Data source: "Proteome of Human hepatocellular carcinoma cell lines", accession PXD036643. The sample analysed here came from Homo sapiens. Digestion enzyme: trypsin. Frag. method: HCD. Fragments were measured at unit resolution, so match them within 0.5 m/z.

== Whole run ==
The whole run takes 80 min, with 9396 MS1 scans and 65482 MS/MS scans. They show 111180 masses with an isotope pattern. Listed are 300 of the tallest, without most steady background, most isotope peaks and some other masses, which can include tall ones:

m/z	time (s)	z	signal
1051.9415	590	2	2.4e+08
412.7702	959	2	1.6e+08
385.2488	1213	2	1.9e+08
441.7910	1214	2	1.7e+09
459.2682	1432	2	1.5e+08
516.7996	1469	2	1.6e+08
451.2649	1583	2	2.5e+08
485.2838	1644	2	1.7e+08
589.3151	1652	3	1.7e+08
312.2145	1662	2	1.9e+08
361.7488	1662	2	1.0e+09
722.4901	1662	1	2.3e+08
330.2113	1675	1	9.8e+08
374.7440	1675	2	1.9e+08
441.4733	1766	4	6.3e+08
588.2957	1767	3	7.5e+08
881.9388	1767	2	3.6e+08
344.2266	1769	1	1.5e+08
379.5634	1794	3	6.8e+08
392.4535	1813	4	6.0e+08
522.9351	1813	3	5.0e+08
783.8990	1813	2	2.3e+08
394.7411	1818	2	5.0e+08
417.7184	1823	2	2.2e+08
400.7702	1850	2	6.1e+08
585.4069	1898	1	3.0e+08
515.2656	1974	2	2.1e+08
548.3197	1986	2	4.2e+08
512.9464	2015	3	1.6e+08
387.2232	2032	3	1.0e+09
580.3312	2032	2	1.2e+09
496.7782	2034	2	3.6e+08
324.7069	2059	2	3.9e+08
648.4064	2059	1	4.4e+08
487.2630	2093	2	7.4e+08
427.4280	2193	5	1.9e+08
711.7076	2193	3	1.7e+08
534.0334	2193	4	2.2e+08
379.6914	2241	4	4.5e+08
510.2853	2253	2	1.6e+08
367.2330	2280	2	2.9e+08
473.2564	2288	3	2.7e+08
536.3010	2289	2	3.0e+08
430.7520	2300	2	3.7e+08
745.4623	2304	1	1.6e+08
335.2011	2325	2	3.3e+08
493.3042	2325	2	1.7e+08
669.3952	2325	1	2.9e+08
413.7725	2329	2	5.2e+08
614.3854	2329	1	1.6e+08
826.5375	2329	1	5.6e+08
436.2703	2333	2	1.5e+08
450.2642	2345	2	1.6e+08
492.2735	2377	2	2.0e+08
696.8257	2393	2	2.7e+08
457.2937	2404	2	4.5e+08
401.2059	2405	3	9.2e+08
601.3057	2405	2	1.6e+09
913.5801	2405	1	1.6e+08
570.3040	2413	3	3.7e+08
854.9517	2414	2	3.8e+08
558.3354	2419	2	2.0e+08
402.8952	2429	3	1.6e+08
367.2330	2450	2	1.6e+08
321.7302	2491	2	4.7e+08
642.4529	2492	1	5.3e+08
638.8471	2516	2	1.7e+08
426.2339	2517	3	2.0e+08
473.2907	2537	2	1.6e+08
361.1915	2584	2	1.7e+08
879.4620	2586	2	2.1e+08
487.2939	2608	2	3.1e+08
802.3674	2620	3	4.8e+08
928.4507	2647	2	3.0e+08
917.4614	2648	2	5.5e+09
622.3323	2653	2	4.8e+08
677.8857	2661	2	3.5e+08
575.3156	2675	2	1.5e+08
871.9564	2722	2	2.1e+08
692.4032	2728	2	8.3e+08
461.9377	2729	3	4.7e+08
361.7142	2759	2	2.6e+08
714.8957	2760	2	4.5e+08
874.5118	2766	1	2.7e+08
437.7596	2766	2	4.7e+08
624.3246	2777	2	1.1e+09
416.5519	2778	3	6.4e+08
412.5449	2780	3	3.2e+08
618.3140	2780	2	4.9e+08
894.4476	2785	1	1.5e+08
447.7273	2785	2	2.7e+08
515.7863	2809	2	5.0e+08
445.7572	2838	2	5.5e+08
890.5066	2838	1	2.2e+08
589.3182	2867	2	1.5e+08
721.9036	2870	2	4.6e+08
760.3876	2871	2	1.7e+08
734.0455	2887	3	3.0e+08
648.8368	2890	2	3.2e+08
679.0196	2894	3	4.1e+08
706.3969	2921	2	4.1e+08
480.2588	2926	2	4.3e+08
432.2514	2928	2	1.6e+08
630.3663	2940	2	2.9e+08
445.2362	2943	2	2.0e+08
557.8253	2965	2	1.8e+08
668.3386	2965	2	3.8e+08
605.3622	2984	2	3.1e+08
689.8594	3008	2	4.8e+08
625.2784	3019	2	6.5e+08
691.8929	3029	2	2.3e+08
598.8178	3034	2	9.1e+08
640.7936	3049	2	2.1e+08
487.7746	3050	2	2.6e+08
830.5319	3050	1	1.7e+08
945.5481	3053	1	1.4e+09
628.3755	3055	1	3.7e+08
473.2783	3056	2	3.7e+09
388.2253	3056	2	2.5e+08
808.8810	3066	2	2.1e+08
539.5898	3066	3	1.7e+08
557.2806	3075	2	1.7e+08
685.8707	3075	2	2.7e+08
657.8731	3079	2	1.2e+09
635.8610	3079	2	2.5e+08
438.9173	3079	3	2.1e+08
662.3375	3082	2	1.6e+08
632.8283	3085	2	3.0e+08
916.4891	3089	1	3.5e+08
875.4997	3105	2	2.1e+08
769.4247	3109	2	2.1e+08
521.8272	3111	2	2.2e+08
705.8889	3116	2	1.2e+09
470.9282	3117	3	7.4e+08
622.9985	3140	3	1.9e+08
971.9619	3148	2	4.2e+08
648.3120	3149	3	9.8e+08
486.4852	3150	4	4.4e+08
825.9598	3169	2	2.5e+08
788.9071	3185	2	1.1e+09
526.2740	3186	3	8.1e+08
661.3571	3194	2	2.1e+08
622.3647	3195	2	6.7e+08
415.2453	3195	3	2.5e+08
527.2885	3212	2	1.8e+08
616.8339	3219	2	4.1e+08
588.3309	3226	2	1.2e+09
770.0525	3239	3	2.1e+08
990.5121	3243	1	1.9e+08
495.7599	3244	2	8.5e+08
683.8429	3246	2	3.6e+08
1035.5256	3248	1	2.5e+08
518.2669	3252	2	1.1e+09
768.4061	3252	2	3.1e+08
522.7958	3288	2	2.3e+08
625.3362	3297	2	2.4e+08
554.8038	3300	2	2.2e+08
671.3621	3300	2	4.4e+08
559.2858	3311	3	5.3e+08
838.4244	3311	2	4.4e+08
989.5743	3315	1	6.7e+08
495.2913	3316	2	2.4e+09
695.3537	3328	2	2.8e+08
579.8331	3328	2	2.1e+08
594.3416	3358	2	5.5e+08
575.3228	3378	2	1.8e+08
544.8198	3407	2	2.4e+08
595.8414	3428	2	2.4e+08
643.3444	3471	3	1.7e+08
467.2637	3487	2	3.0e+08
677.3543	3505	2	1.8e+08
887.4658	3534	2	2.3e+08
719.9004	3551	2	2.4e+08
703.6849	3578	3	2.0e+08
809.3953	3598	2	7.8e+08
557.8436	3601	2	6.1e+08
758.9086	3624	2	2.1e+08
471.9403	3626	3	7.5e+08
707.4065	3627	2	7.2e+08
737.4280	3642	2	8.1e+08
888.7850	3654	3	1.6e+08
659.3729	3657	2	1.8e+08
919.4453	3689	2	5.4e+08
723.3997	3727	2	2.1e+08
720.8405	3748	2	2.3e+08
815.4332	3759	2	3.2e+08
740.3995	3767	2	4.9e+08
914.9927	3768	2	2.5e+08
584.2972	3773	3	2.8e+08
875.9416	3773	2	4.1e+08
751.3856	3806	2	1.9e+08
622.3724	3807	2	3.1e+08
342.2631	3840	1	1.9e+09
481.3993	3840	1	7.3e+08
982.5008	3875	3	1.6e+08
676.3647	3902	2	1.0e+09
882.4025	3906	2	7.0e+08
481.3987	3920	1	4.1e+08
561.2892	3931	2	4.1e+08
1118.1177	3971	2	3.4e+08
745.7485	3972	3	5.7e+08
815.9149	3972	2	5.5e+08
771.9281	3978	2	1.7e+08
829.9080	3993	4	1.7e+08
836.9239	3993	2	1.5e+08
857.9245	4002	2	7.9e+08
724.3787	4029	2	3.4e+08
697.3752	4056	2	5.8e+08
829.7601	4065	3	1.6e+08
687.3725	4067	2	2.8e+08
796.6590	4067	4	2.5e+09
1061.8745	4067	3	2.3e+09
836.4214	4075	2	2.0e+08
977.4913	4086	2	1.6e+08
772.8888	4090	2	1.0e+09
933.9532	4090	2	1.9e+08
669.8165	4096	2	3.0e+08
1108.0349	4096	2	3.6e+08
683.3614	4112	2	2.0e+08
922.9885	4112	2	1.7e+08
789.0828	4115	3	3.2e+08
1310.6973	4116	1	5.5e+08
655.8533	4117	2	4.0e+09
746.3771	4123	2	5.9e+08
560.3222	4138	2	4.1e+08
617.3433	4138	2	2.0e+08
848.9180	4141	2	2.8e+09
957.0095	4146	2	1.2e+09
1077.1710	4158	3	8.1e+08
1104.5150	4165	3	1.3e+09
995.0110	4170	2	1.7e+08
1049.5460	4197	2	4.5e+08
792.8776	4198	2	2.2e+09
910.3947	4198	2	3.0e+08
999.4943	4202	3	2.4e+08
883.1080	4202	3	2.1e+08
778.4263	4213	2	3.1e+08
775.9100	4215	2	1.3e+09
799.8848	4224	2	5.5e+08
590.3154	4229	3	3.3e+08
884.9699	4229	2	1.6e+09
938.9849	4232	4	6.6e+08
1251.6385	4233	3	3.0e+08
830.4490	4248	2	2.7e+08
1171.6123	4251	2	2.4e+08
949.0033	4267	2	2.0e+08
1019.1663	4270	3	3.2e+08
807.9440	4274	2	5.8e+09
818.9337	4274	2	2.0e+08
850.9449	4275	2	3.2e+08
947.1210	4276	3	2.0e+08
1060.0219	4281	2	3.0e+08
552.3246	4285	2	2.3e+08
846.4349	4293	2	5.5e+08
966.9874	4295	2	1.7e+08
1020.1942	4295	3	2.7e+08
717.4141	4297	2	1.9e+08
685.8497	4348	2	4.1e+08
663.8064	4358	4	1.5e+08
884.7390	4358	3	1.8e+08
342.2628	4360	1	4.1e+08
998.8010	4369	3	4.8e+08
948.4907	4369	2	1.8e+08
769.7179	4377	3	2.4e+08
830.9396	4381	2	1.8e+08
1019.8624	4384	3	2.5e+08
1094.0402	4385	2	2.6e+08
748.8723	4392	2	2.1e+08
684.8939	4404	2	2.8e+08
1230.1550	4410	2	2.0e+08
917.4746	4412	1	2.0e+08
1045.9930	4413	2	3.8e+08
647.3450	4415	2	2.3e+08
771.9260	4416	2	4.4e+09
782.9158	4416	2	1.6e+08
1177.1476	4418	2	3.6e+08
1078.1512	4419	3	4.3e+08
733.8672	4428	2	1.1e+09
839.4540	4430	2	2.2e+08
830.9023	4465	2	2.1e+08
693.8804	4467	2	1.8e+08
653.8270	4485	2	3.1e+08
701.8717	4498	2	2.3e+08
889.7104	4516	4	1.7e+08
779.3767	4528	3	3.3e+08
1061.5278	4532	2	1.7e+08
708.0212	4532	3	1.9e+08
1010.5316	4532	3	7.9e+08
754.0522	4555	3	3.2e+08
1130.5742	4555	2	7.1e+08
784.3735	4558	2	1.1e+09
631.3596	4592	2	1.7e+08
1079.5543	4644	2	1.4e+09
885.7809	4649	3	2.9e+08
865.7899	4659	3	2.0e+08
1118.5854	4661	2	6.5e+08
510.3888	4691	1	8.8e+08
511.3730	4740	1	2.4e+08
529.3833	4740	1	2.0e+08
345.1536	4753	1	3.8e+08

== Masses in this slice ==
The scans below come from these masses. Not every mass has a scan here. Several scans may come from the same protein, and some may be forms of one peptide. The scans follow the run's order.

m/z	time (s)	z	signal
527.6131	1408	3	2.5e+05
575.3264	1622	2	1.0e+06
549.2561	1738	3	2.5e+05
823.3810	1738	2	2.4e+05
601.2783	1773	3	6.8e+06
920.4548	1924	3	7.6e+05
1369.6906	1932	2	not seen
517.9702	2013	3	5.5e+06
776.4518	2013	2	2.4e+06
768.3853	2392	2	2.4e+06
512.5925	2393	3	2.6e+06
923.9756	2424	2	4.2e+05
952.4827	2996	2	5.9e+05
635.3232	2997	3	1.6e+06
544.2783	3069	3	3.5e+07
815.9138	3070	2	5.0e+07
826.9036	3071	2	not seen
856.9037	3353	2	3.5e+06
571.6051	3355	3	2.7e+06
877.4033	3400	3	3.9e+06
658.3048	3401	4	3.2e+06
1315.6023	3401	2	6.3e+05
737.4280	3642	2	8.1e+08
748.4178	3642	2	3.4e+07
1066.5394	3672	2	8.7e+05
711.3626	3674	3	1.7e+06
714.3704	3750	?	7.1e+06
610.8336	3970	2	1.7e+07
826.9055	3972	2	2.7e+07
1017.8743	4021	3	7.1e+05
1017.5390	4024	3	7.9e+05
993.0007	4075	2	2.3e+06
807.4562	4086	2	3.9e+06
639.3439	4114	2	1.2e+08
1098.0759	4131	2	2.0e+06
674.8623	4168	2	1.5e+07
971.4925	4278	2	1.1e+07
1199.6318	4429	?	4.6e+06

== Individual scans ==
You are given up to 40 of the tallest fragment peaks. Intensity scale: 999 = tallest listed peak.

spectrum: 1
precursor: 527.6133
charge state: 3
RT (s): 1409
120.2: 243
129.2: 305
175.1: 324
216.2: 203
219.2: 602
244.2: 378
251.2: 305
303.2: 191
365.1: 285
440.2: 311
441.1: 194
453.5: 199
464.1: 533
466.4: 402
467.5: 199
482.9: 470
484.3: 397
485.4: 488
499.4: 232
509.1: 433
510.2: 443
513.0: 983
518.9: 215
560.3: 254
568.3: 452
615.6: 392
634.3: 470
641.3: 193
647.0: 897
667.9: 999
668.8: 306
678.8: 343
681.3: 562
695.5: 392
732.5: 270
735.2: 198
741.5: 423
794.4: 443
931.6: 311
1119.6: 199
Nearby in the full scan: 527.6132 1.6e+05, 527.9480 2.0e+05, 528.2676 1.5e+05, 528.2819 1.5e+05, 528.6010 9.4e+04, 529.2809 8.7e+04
Ion assignments:
120.2: imm. F
175.1: y1
219.2: a2
303.2: y2
440.2: y3
466.4: y7++
560.3: y9++
568.3: y4
667.9: y11++
681.3: y5
732.5: y12-H2O++
741.5: y12++
794.4: y6
931.6: y7
1119.6: y9
Ranked matches:
#1 VFSQSTHLIQHQR	99%
Protein: Zinc finger protein 34 (ZNF34, Q8IZ26)

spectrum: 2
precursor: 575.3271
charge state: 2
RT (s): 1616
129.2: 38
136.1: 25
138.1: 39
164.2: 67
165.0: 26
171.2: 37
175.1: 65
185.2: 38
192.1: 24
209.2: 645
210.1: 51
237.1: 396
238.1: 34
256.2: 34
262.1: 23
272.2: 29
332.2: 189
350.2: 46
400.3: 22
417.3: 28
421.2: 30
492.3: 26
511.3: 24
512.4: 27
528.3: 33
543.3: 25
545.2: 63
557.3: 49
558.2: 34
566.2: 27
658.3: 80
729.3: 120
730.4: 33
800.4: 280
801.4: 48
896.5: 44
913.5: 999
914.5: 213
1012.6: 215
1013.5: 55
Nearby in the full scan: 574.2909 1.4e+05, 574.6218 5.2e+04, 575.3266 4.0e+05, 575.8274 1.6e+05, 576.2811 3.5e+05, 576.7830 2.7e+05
Ion assignments:
175.1: y1
209.2: a2
237.1: b2
332.2: b3-H2O
350.2: b3
417.3: y4
421.2: b4
492.3: b5
528.3: y5-NH3
545.2: y5
658.3: y6
729.3: y7
730.4: y7 13C
800.4: y8
801.4: y8 13C
896.5: y9-NH3
913.5: y9
914.5: y9 13C
1012.6: y10
1013.5: y10 13C
Ranked matches:
#1 HVLAALQAGNR	99%
Protein: Talin-1 (TLN1, Q9Y490)

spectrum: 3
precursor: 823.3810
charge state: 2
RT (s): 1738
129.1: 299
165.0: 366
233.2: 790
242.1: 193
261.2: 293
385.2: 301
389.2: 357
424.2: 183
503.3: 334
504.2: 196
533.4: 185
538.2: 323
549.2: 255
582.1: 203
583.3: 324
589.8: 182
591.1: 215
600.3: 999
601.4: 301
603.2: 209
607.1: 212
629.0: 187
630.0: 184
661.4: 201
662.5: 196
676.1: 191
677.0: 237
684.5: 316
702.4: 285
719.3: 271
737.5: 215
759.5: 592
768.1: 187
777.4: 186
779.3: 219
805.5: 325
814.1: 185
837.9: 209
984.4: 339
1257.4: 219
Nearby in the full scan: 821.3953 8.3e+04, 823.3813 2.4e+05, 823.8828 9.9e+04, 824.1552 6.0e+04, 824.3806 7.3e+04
Ion assignments:
129.1: y1-H2O
233.2: a2
261.2: b2
389.2: y3 or b3
503.3: y4
549.2: b4
583.3: y5-NH3
600.3: y5
601.4: y5 13C
684.5: y11-H2O++
719.3: y6-H2O
737.5: y6
984.4: y8
1257.4: y10 or b10
Ranked matches:
#1 FLQC[+57.0215]ISC[+57.0215]HPNNQK	99%
Protein: Dual E2 ubiquitin-conjugating enzyme/E3 ubiquitin-protein ligase BIRC6 (BIRC6, Q9NR09)

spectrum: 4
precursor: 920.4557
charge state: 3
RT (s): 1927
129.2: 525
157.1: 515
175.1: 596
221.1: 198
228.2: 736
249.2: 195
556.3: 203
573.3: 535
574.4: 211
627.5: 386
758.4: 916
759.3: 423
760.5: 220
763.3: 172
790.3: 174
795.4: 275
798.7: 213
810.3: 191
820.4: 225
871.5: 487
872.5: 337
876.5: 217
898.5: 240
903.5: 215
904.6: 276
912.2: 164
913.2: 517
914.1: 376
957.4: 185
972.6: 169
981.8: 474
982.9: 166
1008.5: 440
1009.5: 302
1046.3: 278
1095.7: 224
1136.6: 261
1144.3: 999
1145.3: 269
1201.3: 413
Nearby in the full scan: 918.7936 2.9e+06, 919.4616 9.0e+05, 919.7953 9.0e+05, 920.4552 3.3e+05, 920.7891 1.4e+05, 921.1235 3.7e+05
Ion assignments:
129.2: a2
157.1: b2
175.1: y1
228.2: b3
556.3: y5-NH3
573.3: y5
574.4: y5 13C
758.4: y7
759.3: y7 13C
763.3: y21+++
820.4: b8
871.5: y8
872.5: y8 13C
876.5: b17++
957.4: b9
1008.5: y9
1009.5: y9 13C
1046.3: y19++
1095.7: y20++
1136.6: y10
1144.3: y21++
1201.3: y22++
Ranked matches:
#1 GVAMNPVEHPFGGGNHQHIGKPSTIR with a sodium ion in place of a proton (+21.982 Da) (unlocalised)	90%
Protein: Large ribosomal subunit protein uL2 (RPL8, P62917)

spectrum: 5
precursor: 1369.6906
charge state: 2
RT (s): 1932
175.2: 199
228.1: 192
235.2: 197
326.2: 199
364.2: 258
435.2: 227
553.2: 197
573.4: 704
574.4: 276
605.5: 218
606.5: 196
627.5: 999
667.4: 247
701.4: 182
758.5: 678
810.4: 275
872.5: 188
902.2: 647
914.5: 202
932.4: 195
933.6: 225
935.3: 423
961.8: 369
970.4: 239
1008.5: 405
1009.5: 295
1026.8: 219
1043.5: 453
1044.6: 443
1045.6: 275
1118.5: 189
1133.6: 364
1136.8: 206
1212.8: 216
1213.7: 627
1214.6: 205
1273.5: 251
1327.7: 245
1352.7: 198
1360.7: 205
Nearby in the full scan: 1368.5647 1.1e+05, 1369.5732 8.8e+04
Ion assignments:
175.2: y1
228.1: b3
553.2: b6-NH3
573.4: y5
574.4: y5 13C
701.4: y6
758.5: y7
902.2: y17++
935.3: b9
970.4: y18++
1008.5: y9
1009.5: y9 13C
1118.5: y10-H2O
1133.6: y21++
1136.8: y10
1273.5: y11
Ranked matches:
#1 GVAMNPVEHPFGGGNHQHIGKPSTIR via the M+1 peak	90%
Protein: Large ribosomal subunit protein uL2 (RPL8, P62917)

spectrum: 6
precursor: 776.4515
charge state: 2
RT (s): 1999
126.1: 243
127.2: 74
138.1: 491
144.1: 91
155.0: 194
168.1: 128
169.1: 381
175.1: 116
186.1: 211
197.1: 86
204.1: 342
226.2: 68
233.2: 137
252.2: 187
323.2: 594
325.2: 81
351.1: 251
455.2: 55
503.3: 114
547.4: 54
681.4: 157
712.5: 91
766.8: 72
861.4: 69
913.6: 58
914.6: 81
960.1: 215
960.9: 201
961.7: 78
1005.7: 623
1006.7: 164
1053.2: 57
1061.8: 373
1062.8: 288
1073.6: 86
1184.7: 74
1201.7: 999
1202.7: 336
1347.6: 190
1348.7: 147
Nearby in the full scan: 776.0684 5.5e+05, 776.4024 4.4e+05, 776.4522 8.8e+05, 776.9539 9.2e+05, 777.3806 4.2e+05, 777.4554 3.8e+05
Ion assignments:
155.0: b2
226.2: y2-H2O
252.2: b3
323.2: y3-H2O or a4
351.1: b4
455.2: y8++
503.3: y9++
547.4: b6
681.4: y6
1005.7: y9
1006.7: y9 13C
1184.7: y11-NH3
1201.7: y11
1202.7: y11 13C
Ranked matches:
#1 PGPVPVPVQPSRPPK	90%
Protein: Unconventional myosin-XVB (MYO15B, Q96JP2)

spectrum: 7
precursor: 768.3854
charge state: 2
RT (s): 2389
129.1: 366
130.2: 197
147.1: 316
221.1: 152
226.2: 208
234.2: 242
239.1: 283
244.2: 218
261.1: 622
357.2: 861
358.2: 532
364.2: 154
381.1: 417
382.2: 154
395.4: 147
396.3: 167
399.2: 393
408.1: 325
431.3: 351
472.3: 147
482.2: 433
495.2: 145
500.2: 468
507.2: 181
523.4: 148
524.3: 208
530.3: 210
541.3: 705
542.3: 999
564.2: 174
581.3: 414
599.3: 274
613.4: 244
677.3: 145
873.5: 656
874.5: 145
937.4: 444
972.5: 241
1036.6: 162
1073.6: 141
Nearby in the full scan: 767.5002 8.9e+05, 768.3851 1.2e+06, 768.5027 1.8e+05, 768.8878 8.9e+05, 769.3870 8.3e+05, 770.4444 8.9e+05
Ion assignments:
129.1: y1-H2O
147.1: y1
234.2: a2
244.2: y2-NH3 or b2-H2O
261.1: y2
357.2: y3-NH3
381.1: b3-H2O
399.2: b3
431.3: y4
472.3: a4
482.2: b4-H2O
500.2: b4
530.3: y5
581.3: b5-H2O
599.3: b5
677.3: y6
937.4: y8
1036.6: y9
Ranked matches:
#1 NFHTVPYM[+15.9949]VGINK	99%
Protein: Liver carboxylesterase 1 (CES1, P23141)

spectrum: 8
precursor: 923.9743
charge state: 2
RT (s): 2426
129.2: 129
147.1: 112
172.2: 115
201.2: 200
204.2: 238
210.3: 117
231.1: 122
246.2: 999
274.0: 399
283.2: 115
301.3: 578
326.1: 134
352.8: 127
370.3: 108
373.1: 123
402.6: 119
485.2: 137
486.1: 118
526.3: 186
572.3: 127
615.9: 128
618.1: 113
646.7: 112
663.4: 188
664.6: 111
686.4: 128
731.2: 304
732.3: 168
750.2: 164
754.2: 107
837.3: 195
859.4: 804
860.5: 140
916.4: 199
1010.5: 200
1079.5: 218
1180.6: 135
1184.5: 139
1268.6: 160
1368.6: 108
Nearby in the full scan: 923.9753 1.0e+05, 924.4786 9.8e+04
Ion assignments:
129.2: y1-H2O
147.1: y1
204.2: y2
283.2: y3-H2O
301.3: y3
370.3: a4 or y4-H2O
485.2: y5
526.3: b6
572.3: y6
663.4: b7
750.2: b8
837.3: b9
916.4: b10-H2O
1010.5: y10
1079.5: y11-H2O
1184.5: y12
Ranked matches:
#1 LGINGAHSSPPMLSPSPGK	99%
Protein: Unconventional myosin-XVB (MYO15B, Q96JP2)

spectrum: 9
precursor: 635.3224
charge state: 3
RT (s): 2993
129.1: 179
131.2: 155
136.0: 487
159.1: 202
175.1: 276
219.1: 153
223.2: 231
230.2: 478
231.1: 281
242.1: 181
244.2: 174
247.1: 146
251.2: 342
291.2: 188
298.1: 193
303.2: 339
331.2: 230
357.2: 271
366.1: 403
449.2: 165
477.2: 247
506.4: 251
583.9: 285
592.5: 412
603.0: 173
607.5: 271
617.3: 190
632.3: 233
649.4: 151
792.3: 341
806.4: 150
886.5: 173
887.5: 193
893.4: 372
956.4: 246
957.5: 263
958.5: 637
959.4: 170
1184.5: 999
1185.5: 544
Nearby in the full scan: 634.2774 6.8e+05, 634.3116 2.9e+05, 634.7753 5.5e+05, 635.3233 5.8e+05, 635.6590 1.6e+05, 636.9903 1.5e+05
Ion assignments:
159.1: imm. W
175.1: y1
242.1: b2
357.2: b3
506.4: b9++
583.9: y10-H2O++
592.5: y10++
632.3: y5
649.4: y11++
792.3: y6
893.4: y7
1184.5: y10
1185.5: y10 13C
Ranked matches:
#1 IQDLHLPGHTC[+57.0215]ALSWR	99%
Protein: Disintegrin and metalloproteinase domain-containing protein 15 (ADAM15, Q13444)

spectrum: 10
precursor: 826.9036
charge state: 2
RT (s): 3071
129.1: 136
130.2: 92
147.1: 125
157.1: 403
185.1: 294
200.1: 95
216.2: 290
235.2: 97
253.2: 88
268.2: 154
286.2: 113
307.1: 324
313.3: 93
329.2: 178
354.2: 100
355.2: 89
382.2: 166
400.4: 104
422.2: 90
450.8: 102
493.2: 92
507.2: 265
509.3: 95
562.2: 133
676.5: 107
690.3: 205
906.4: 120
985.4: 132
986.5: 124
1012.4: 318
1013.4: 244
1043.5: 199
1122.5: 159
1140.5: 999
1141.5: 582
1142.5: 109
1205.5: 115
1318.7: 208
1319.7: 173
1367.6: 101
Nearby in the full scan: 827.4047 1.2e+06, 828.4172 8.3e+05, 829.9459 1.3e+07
Ion assignments:
129.1: y1-H2O
147.1: y1
157.1: a2
185.1: b2
268.2: b3-H2O
286.2: b3
307.1: y2
382.2: b4-H2O
400.4: b4
493.2: b9++
906.4: y7
985.4: b9
1043.5: y8
1122.5: y9-H2O
1140.5: y9
1141.5: y9 13C
1318.7: a12
1367.6: y11
Ranked matches:
#1 ALTNLPHTDFTLC[+57.0215]K + a sodium ion in place of a proton (+21.982 Da) (site open)	90%
Protein: Eukaryotic translation initiation factor 3 subunit K (EIF3K, Q9UBQ5)

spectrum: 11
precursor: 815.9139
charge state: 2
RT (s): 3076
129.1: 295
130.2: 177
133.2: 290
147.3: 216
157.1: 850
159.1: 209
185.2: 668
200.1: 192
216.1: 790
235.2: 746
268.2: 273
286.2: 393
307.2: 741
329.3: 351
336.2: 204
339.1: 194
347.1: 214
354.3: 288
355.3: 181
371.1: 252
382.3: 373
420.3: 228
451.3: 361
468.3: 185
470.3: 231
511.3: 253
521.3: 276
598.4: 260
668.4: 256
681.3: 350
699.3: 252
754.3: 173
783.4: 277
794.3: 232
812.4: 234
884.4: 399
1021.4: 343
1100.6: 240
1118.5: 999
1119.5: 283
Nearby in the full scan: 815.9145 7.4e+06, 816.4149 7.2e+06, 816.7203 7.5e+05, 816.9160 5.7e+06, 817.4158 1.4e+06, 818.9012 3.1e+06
Against scan 10, this peptide measures about 21.98 Da lighter. Recurring here: that scan's b2, b3, y1 and y2. Shifted by that mass: scan 10's y7 to 884.4, y8 to 1021.4, y9 to 1118.5.
Ion assignments:
129.1: y1-H2O
147.3: y1
157.1: a2
185.2: b2
268.2: b3-H2O
286.2: b3
307.2: y2
382.3: b4-H2O
420.3: y3
511.3: y8++
521.3: y4
668.4: y5
783.4: y6
884.4: y7
1021.4: y8
1100.6: y9-H2O
1118.5: y9
1119.5: y9 13C
Ranked matches:
#1 ALTNLPHTDFTLC[+57.0215]K	99%
Protein: Eukaryotic translation initiation factor 3 subunit K (EIF3K, Q9UBQ5)

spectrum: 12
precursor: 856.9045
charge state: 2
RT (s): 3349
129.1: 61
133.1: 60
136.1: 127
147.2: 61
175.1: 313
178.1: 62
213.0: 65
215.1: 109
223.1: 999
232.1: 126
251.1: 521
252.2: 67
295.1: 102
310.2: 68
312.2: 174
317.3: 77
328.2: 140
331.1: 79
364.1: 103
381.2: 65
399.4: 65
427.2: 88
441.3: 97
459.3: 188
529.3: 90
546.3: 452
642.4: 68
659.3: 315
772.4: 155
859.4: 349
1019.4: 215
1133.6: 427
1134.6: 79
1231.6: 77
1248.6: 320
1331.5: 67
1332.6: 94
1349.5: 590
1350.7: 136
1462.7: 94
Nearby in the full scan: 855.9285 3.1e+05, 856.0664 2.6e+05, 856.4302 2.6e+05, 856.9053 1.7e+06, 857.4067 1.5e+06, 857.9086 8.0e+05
Ion assignments:
136.1: imm. Y
175.1: y1
223.1: a2
251.1: b2
295.1: y2-NH3
312.2: y2
364.1: b3
441.3: y3-H2O
459.3: y3
529.3: y4-NH3
546.3: y4
642.4: y5-NH3
659.3: y5
772.4: y6
859.4: y7
1019.4: y8
1133.6: y9
1134.6: y9 13C
1231.6: y10-NH3
1248.6: y10
1331.5: y11-H2O
1332.6: y11-NH3
1349.5: y11
1350.7: y11 13C
1462.7: y12
Ranked matches:
#1 SYITDNC[+57.0215]SLLSFHR	99%
Protein: Unconventional myosin-XVB (MYO15B, Q96JP2)

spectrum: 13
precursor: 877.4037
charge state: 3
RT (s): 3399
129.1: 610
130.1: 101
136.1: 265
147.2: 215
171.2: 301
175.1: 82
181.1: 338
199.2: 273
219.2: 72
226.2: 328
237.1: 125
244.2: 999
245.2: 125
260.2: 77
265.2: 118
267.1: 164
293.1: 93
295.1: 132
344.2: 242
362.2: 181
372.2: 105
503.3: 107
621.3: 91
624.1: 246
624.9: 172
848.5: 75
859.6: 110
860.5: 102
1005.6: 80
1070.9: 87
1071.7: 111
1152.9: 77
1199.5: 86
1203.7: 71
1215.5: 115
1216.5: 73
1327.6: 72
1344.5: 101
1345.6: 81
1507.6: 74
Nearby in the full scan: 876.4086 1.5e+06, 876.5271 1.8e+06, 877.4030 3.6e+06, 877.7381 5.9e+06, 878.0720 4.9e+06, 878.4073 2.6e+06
Ion assignments:
129.1: b2
136.1: imm. Y
147.2: y1
226.2: b3
244.2: y2
372.2: y3
503.3: y4
621.3: b6
859.6: y14++
1005.6: y16++
1070.9: y17++
1152.9: y18++
1507.6: b12
Ranked matches:
#1 GAPTYMYEFQYRPSFSSDMKPK	99%
Protein: Liver carboxylesterase 1 (CES1, P23141)

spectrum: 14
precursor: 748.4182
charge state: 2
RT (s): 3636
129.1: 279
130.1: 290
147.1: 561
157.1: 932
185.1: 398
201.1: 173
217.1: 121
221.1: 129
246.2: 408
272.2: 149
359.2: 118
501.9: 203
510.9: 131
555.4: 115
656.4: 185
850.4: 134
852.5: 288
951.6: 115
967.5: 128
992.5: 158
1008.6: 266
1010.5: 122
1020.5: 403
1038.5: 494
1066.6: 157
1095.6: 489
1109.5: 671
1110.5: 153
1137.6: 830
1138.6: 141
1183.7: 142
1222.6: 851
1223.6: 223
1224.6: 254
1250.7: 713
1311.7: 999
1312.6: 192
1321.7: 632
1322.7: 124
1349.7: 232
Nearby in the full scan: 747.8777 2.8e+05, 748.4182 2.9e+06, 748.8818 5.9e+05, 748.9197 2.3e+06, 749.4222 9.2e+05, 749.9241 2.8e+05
Ion assignments: no ion series assigned
Ranked matches: unassigned

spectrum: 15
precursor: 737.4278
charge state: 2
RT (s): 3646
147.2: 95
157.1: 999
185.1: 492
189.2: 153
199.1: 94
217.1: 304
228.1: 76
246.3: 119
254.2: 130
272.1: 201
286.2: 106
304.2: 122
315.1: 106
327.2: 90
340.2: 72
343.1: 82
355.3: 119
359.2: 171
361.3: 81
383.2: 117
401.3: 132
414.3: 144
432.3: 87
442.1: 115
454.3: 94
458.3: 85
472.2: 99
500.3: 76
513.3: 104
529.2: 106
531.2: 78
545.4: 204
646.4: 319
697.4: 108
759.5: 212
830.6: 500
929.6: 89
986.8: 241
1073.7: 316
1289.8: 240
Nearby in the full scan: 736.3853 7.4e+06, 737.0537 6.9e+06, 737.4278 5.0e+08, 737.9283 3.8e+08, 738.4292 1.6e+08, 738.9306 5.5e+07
Ion assignments:
147.2: y1
157.1: a2
185.1: b2
228.1: y2-H2O
246.3: y2
254.2: b3-H2O
272.1: b3
359.2: y3
383.2: b4-H2O
401.3: b4
458.3: y4
545.4: y5 or b6
646.4: y6
697.4: b8-H2O
759.5: y7
830.6: y8
929.6: y9 or b10
986.8: y10
1073.7: y11
1289.8: y13
Ranked matches:
#1 AISESGVALTSVLVK	99%
Protein: Liver carboxylesterase 1 (CES1, P23141) (or a close relative)

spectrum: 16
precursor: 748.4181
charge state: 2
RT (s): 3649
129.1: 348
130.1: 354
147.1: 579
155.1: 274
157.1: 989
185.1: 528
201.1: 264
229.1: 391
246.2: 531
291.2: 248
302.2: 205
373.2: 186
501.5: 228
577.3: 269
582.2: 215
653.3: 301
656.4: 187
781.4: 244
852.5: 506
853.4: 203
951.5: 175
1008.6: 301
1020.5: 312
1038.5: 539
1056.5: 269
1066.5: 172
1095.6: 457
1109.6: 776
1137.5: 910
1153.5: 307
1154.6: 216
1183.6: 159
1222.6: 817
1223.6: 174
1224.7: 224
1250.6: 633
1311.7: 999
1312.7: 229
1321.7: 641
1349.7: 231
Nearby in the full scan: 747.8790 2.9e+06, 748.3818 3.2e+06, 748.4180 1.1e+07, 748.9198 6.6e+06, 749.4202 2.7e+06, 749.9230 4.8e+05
Ion assignments: no ion series assigned
Ranked matches: unidentified

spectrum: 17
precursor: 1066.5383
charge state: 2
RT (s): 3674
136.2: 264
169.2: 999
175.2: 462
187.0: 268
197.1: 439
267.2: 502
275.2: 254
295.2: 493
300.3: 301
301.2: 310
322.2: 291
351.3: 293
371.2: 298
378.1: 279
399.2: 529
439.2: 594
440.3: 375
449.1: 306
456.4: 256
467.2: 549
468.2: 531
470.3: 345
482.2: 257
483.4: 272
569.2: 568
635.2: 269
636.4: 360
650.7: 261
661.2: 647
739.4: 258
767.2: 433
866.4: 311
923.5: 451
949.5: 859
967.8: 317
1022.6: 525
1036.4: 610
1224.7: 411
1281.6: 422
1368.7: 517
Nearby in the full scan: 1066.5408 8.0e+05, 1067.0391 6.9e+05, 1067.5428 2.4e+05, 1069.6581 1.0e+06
Ion assignments:
175.2: y1
267.2: a2
295.2: b2
399.2: y3
569.2: y5
635.2: b6
923.5: y8
1022.6: y9
1224.7: y11
1281.6: y12
1368.7: y13
Ranked matches:
#1 FFPVSGESGSDVQLLAVSHR	99%
Protein: Unconventional myosin-XVB (MYO15B, Q96JP2)

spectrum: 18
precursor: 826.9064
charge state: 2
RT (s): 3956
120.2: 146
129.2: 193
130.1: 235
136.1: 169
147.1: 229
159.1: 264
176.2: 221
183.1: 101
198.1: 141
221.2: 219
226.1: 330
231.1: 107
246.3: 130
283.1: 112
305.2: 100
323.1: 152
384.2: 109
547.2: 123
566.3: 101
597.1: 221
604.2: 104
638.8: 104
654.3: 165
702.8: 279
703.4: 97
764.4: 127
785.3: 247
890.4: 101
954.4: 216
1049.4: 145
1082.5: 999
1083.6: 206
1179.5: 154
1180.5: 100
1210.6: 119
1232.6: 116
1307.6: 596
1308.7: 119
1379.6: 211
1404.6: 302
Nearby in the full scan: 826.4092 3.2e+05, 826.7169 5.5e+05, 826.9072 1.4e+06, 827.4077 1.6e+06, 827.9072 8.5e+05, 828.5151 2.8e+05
Ion assignments:
130.1: y1-NH3
147.1: y1
159.1: imm. W
221.2: a2
231.1: b2-H2O
246.3: y2
654.3: y11++
702.8: y12++
890.4: b8
1082.5: y9
1083.6: y9 13C
1210.6: y10
1232.6: a11
1307.6: y11
1308.7: y11 13C
1379.6: a12
1404.6: y12
Ranked matches:
#1 FTPPQPAEPWSFVK with a sodium ion in place of a proton (+21.982 Da) (unlocalised)	90%
Protein: Liver carboxylesterase 1 (CES1, P23141)

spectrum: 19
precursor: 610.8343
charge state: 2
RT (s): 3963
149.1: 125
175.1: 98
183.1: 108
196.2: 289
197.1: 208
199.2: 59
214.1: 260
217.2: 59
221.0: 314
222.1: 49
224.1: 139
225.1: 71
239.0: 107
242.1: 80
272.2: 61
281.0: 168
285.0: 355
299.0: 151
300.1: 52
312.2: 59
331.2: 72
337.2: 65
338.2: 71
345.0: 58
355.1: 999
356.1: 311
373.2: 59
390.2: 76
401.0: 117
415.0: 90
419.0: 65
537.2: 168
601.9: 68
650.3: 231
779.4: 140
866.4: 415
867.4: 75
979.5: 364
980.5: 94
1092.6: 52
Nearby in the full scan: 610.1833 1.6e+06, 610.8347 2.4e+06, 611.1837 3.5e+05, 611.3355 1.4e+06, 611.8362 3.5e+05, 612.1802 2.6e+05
Ion assignments:
175.1: y1
214.1: a2
224.1: b2-H2O
242.1: b2
272.2: y2-NH3
337.2: b3-H2O
338.2: b3-NH3
355.1: b3
356.1: b3 13C
373.2: y3-NH3
390.2: y3
537.2: y4
601.9: p-H2O++
650.3: y5
779.4: y6
866.4: y7
867.4: y7 13C
979.5: y8
980.5: y8 13C
1092.6: y9
Ranked matches:
#1 QLLSELFTNR	70%
#2 QLISELFTNR	30%
I/L variants: identical fragment masses.
Protein: Liver carboxylesterase 1 (CES1, P23141) (or a close relative)

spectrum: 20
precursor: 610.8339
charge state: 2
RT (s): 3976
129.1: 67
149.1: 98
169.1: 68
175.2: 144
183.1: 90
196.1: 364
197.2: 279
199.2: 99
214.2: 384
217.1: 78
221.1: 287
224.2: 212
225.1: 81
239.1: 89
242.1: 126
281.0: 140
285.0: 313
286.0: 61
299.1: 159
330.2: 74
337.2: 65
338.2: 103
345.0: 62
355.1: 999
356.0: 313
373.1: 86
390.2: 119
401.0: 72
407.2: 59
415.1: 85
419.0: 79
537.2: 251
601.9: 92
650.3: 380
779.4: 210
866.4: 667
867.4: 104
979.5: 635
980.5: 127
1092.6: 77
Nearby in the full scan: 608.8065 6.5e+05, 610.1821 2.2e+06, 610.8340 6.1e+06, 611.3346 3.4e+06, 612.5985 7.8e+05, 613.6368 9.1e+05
Ion assignments:
175.2: y1
214.2: a2
224.2: b2-H2O
242.1: b2
337.2: b3-H2O
338.2: b3-NH3
355.1: b3
356.0: b3 13C
373.1: y3-NH3
390.2: y3
537.2: y4
601.9: p-H2O++
650.3: y5
779.4: y6
866.4: y7
867.4: y7 13C
979.5: y8
980.5: y8 13C
1092.6: y9
Ranked matches:
#1 QLLSELFTNR	70%
#2 QLISELFTNR	30%
I/L variants: identical fragment masses.
Protein: Liver carboxylesterase 1 (CES1, P23141) (or a close relative)

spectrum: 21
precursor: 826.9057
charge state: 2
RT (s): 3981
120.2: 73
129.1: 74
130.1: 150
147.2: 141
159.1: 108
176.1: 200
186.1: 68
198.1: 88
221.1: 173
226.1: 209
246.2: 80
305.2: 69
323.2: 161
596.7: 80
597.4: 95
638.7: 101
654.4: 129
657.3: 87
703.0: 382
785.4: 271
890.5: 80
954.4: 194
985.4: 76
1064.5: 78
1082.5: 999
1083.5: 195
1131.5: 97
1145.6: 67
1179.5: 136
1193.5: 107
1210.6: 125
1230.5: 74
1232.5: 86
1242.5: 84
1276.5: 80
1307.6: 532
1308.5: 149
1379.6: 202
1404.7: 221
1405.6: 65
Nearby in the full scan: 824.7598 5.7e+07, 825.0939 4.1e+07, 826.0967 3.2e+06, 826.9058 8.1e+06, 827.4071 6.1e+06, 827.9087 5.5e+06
The same precursor as scan 18 and at about the same time. Recurring here: scan 18's y1, y2, y9, y10, y11, y11++, y12 and y12++.
Ion assignments:
129.1: y1-H2O
130.1: y1-NH3
147.2: y1
159.1: imm. W
221.1: a2
246.2: y2
596.7: y10-H2O++
654.4: y11++
703.0: y12++
890.5: b8
985.4: y8
1064.5: y9-H2O
1082.5: y9
1083.5: y9 13C
1145.6: a10
1193.5: y10-NH3
1210.6: y10
1232.5: a11
1242.5: b11-H2O
1307.6: y11
1308.5: y11 13C
1379.6: a12
1404.7: y12
1405.6: y12 13C
Ranked matches:
#1 FTPPQPAEPWSFVK, carrying a sodium ion in place of a proton (+21.982 Da) at an undetermined site	90%
Protein: Liver carboxylesterase 1 (CES1, P23141)

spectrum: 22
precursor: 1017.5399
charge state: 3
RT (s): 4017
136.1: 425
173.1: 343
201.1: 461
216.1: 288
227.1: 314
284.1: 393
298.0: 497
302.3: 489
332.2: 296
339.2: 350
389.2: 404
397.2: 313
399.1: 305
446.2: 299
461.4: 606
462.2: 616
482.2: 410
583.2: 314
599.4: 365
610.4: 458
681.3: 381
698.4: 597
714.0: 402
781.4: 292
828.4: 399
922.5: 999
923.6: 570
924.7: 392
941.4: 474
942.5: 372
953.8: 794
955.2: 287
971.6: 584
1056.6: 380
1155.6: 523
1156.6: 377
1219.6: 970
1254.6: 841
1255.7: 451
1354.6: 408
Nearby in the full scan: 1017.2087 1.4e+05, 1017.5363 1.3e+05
Ion assignments:
136.1: imm. Y
216.1: b2
332.2: b6-H2O++
399.1: y3
462.2: b8++
599.4: y5
610.4: b11++
681.3: b6
698.4: y6
922.5: b8
923.6: b8 13C
941.4: y8
1056.6: y9
1155.6: y10
1156.6: y10 13C
1219.6: b11
1254.6: y11
1255.7: y11 13C
Ranked matches:
#1 SQLVRPLQPAEYLNSVVVDQDVSLHSR via the M+1 peak	90%
Protein: Unconventional myosin-XVB (MYO15B, Q96JP2)

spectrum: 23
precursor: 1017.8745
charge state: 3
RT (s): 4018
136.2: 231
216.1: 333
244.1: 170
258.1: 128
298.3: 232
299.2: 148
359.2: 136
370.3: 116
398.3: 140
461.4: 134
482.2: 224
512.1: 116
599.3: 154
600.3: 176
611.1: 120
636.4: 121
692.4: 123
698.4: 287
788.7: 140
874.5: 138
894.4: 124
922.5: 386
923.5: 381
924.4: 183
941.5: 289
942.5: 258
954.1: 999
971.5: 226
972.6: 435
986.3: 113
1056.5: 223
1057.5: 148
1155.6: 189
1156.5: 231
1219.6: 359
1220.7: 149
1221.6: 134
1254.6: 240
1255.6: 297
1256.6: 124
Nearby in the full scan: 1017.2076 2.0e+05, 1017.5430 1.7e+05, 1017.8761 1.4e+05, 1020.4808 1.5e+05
Ion assignments:
136.2: imm. Y
216.1: b2
244.1: y2-H2O
599.3: y5
611.1: y16+++
692.4: b12++
698.4: y6
922.5: b8
941.5: y8
971.5: y17-H2O++
1056.5: y9
1057.5: y9 13C
1155.6: y10
1219.6: b11
1220.7: b11 13C
1254.6: y11
Ranked matches:
#1 SQLVRPLQPAEYLNSVVVDQDVSLHSR via the M+2 peak	90%
Protein: Unconventional myosin-XVB (MYO15B, Q96JP2)

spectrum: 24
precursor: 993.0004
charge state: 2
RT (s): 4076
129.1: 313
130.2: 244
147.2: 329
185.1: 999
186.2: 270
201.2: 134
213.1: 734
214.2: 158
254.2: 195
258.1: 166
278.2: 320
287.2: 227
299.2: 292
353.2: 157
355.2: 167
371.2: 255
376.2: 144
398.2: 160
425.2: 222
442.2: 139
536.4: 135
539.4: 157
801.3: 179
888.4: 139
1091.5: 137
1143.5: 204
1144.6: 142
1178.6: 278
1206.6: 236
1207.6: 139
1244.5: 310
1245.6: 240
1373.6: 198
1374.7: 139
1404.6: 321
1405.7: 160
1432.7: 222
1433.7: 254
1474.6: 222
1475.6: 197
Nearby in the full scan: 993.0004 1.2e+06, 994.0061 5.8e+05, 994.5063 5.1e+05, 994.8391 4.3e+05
Ion assignments: no ion series assigned
Ranked matches: unassigned

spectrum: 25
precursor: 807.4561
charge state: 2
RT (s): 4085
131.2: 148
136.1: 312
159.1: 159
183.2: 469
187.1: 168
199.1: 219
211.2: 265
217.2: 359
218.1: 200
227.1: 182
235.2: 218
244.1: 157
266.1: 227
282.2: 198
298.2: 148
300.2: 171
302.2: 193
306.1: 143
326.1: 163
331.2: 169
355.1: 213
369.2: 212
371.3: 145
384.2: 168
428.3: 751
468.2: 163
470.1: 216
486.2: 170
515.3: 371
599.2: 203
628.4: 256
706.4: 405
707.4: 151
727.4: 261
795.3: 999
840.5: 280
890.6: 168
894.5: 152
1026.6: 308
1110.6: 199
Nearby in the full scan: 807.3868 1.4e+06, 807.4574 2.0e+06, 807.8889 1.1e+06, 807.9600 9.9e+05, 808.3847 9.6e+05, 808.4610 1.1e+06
Ion assignments:
131.2: a2
159.1: b2
218.1: y2
331.2: y3
384.2: b5-H2O
428.3: y4
515.3: y5
628.4: y6
727.4: y7
840.5: y8
1026.6: y10
Ranked matches:
#1 SAGGESVSVLVLSPLAK	99%
Protein: Liver carboxylesterase 1 (CES1, P23141)

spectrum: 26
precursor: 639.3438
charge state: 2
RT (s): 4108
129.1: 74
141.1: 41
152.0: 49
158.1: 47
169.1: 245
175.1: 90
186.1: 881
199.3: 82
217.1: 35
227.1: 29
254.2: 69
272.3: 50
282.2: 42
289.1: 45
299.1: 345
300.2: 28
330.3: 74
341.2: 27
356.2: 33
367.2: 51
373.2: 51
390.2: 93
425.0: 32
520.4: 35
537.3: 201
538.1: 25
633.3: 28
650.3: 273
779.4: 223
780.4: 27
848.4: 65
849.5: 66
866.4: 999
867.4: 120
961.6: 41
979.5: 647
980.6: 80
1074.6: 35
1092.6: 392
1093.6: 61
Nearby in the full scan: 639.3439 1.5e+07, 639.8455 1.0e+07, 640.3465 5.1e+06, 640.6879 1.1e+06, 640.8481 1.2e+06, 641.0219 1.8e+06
Ion assignments:
169.1: b2-NH3
175.1: y1
186.1: b2
282.2: b3-NH3
289.1: y2
299.1: b3
373.2: y3-NH3
390.2: y3
537.3: y4
538.1: y4 13C
633.3: y5-NH3
650.3: y5
779.4: y6
780.4: y6 13C
848.4: y7-H2O
849.5: y7-NH3
866.4: y7
867.4: y7 13C
979.5: y8
980.6: y8 13C
1074.6: y9-H2O
1092.6: y9
1093.6: y9 13C
Ranked matches:
#1 GQLLSELFTNR	70%
#2 GQLISELFTNR	30%
I/L variants: identical fragment masses.
Protein: Liver carboxylesterase 1 (CES1, P23141) (or a close relative)

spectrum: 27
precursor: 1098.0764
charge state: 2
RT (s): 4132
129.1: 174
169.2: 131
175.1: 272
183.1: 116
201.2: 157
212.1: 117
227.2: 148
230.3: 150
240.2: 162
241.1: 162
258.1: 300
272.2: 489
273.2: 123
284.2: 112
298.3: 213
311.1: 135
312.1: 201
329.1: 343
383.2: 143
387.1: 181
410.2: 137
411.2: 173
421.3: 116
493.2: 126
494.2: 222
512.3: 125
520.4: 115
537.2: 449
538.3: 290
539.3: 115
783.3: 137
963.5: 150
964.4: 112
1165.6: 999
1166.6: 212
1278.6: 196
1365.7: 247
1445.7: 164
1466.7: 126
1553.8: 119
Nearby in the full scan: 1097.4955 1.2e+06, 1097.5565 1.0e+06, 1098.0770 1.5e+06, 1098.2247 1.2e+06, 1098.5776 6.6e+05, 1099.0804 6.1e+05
Ion assignments:
175.1: y1
240.2: b2-H2O
241.1: b2-NH3
258.1: b2
311.1: b3-H2O
312.1: b3-NH3
329.1: b3
410.2: b4-H2O
411.2: b4-NH3
421.3: y3
512.3: b5-NH3
520.4: y4
1165.6: y11
1166.6: y11 13C
1278.6: y12
1365.7: y13
1466.7: y14
1553.8: y15
Ranked matches:
#1 QEAVTLSTSLPLSSSSSVFVR	99%
Protein: Dual E2 ubiquitin-conjugating enzyme/E3 ubiquitin-protein ligase BIRC6 (BIRC6, Q9NR09)

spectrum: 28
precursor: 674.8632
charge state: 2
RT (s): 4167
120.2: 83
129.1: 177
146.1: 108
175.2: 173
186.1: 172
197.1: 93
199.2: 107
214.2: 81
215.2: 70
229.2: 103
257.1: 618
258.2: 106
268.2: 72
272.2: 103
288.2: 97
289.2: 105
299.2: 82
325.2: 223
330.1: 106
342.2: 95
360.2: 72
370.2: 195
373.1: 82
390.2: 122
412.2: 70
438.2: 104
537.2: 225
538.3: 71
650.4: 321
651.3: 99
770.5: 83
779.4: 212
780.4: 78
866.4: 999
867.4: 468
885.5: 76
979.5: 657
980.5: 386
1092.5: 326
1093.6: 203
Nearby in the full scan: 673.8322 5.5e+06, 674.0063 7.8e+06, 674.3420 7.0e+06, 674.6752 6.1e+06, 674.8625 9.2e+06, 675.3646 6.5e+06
Ion assignments:
120.2: imm. F
129.1: b2
175.2: y1
229.2: a3
257.1: b3
272.2: y2-NH3
289.2: y2
342.2: a4
370.2: b4
373.1: y3-NH3
390.2: y3
537.2: y4
538.3: y4 13C
650.4: y5
651.3: y5 13C
779.4: y6
780.4: y6 13C
866.4: y7
867.4: y7 13C
979.5: y8
980.5: y8 13C
1092.5: y9
1093.6: y9 13C
Ranked matches:
#1 AGQLLSELFTNR	75%
#2 AGQLISELFTNR	25%
I/L variants: identical fragment masses.
Protein: Liver carboxylesterase 1 (CES1, P23141) (or a close relative)

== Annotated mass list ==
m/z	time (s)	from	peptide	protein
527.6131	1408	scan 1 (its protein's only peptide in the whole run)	VFSQSTHLIQHQR	ZNF34 (rests on one peptide)
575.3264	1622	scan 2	HVLAALQAGNR	TLN1
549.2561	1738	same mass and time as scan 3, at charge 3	FLQC[+57.0215]ISC[+57.0215]HPNNQK	BIRC6
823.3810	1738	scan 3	FLQC[+57.0215]ISC[+57.0215]HPNNQK	BIRC6
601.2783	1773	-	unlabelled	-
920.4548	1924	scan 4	GVAMNPVEHPFGGGNHQHIGKPSTIR + a sodium ion in place of a proton (+21.982 Da) (site open)	RPL8
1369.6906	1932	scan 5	GVAMNPVEHPFGGGNHQHIGKPSTIR via the M+1 peak	RPL8
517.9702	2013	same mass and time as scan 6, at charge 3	PGPVPVPVQPSRPPK	MYO15B
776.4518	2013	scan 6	PGPVPVPVQPSRPPK	MYO15B
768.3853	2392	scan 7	NFHTVPYM[+15.9949]VGINK	CES1
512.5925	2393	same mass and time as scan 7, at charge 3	NFHTVPYM[+15.9949]VGINK	CES1
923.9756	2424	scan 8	LGINGAHSSPPMLSPSPGK	MYO15B
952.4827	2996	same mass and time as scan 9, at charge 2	IQDLHLPGHTC[+57.0215]ALSWR	ADAM15
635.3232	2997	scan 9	IQDLHLPGHTC[+57.0215]ALSWR	ADAM15
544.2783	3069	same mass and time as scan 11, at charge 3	ALTNLPHTDFTLC[+57.0215]K	EIF3K
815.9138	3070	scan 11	ALTNLPHTDFTLC[+57.0215]K	EIF3K
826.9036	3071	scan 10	ALTNLPHTDFTLC[+57.0215]K + a sodium ion in place of a proton (+21.982 Da) (site open)	EIF3K
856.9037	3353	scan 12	SYITDNC[+57.0215]SLLSFHR	MYO15B
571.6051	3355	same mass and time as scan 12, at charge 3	SYITDNC[+57.0215]SLLSFHR	MYO15B
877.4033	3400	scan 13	GAPTYMYEFQYRPSFSSDMKPK	CES1
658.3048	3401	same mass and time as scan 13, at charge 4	GAPTYMYEFQYRPSFSSDMKPK	CES1
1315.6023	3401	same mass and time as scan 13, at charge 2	GAPTYMYEFQYRPSFSSDMKPK	CES1
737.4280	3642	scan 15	AISESGVALTSVLVK	CES1 (or a close relative)
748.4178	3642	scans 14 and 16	unlabelled	-
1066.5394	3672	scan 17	FFPVSGESGSDVQLLAVSHR	MYO15B
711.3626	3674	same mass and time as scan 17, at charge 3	FFPVSGESGSDVQLLAVSHR	MYO15B
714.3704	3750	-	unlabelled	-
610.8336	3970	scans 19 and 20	QLLSELFTNR (I or L uncertain)	CES1 (or a close relative)
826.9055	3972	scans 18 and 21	FTPPQPAEPWSFVK with a sodium ion in place of a proton (+21.982 Da); the site is not settled	CES1
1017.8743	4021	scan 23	SQLVRPLQPAEYLNSVVVDQDVSLHSR via the M+2 peak	MYO15B
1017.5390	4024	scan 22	SQLVRPLQPAEYLNSVVVDQDVSLHSR via the M+1 peak	MYO15B
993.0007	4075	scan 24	unlabelled	-
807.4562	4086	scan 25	SAGGESVSVLVLSPLAK	CES1
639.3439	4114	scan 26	GQLLSELFTNR (I or L uncertain)	CES1 (or a close relative)
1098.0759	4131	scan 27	QEAVTLSTSLPLSSSSSVFVR	BIRC6
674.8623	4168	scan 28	AGQLLSELFTNR (I or L uncertain)	CES1 (or a close relative)
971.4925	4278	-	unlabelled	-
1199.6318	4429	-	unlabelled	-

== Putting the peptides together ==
- Scans 3 and 27: 2 peptides of Dual E2 ubiquitin-conjugating enzyme/E3 ubiquitin-protein ligase BIRC6 (BIRC6, Q9NR09). These scans cover residues 3767-3779 and 4580-4600 of its 4857 residues.
- Scans 6, 8, 12, 17, 22 and 23: 5 peptides of Unconventional myosin-XVB (MYO15B, Q96JP2). These scans cover residues 2158-2172, 2188-2206, 2390-2409, 2491-2504 and 2848-2874 of its 3096 residues.
- Scans 7, 13, 15, 18, 19, 20, 21, 25, 26 and 28: 8 peptides of Liver carboxylesterase 1 (CES1, P23141). These scans cover residues 65-78, 93-104, 221-237, 243-257, 340-352 and 441-462 of its 567 residues. 4 of the peptides could also come from a close relative.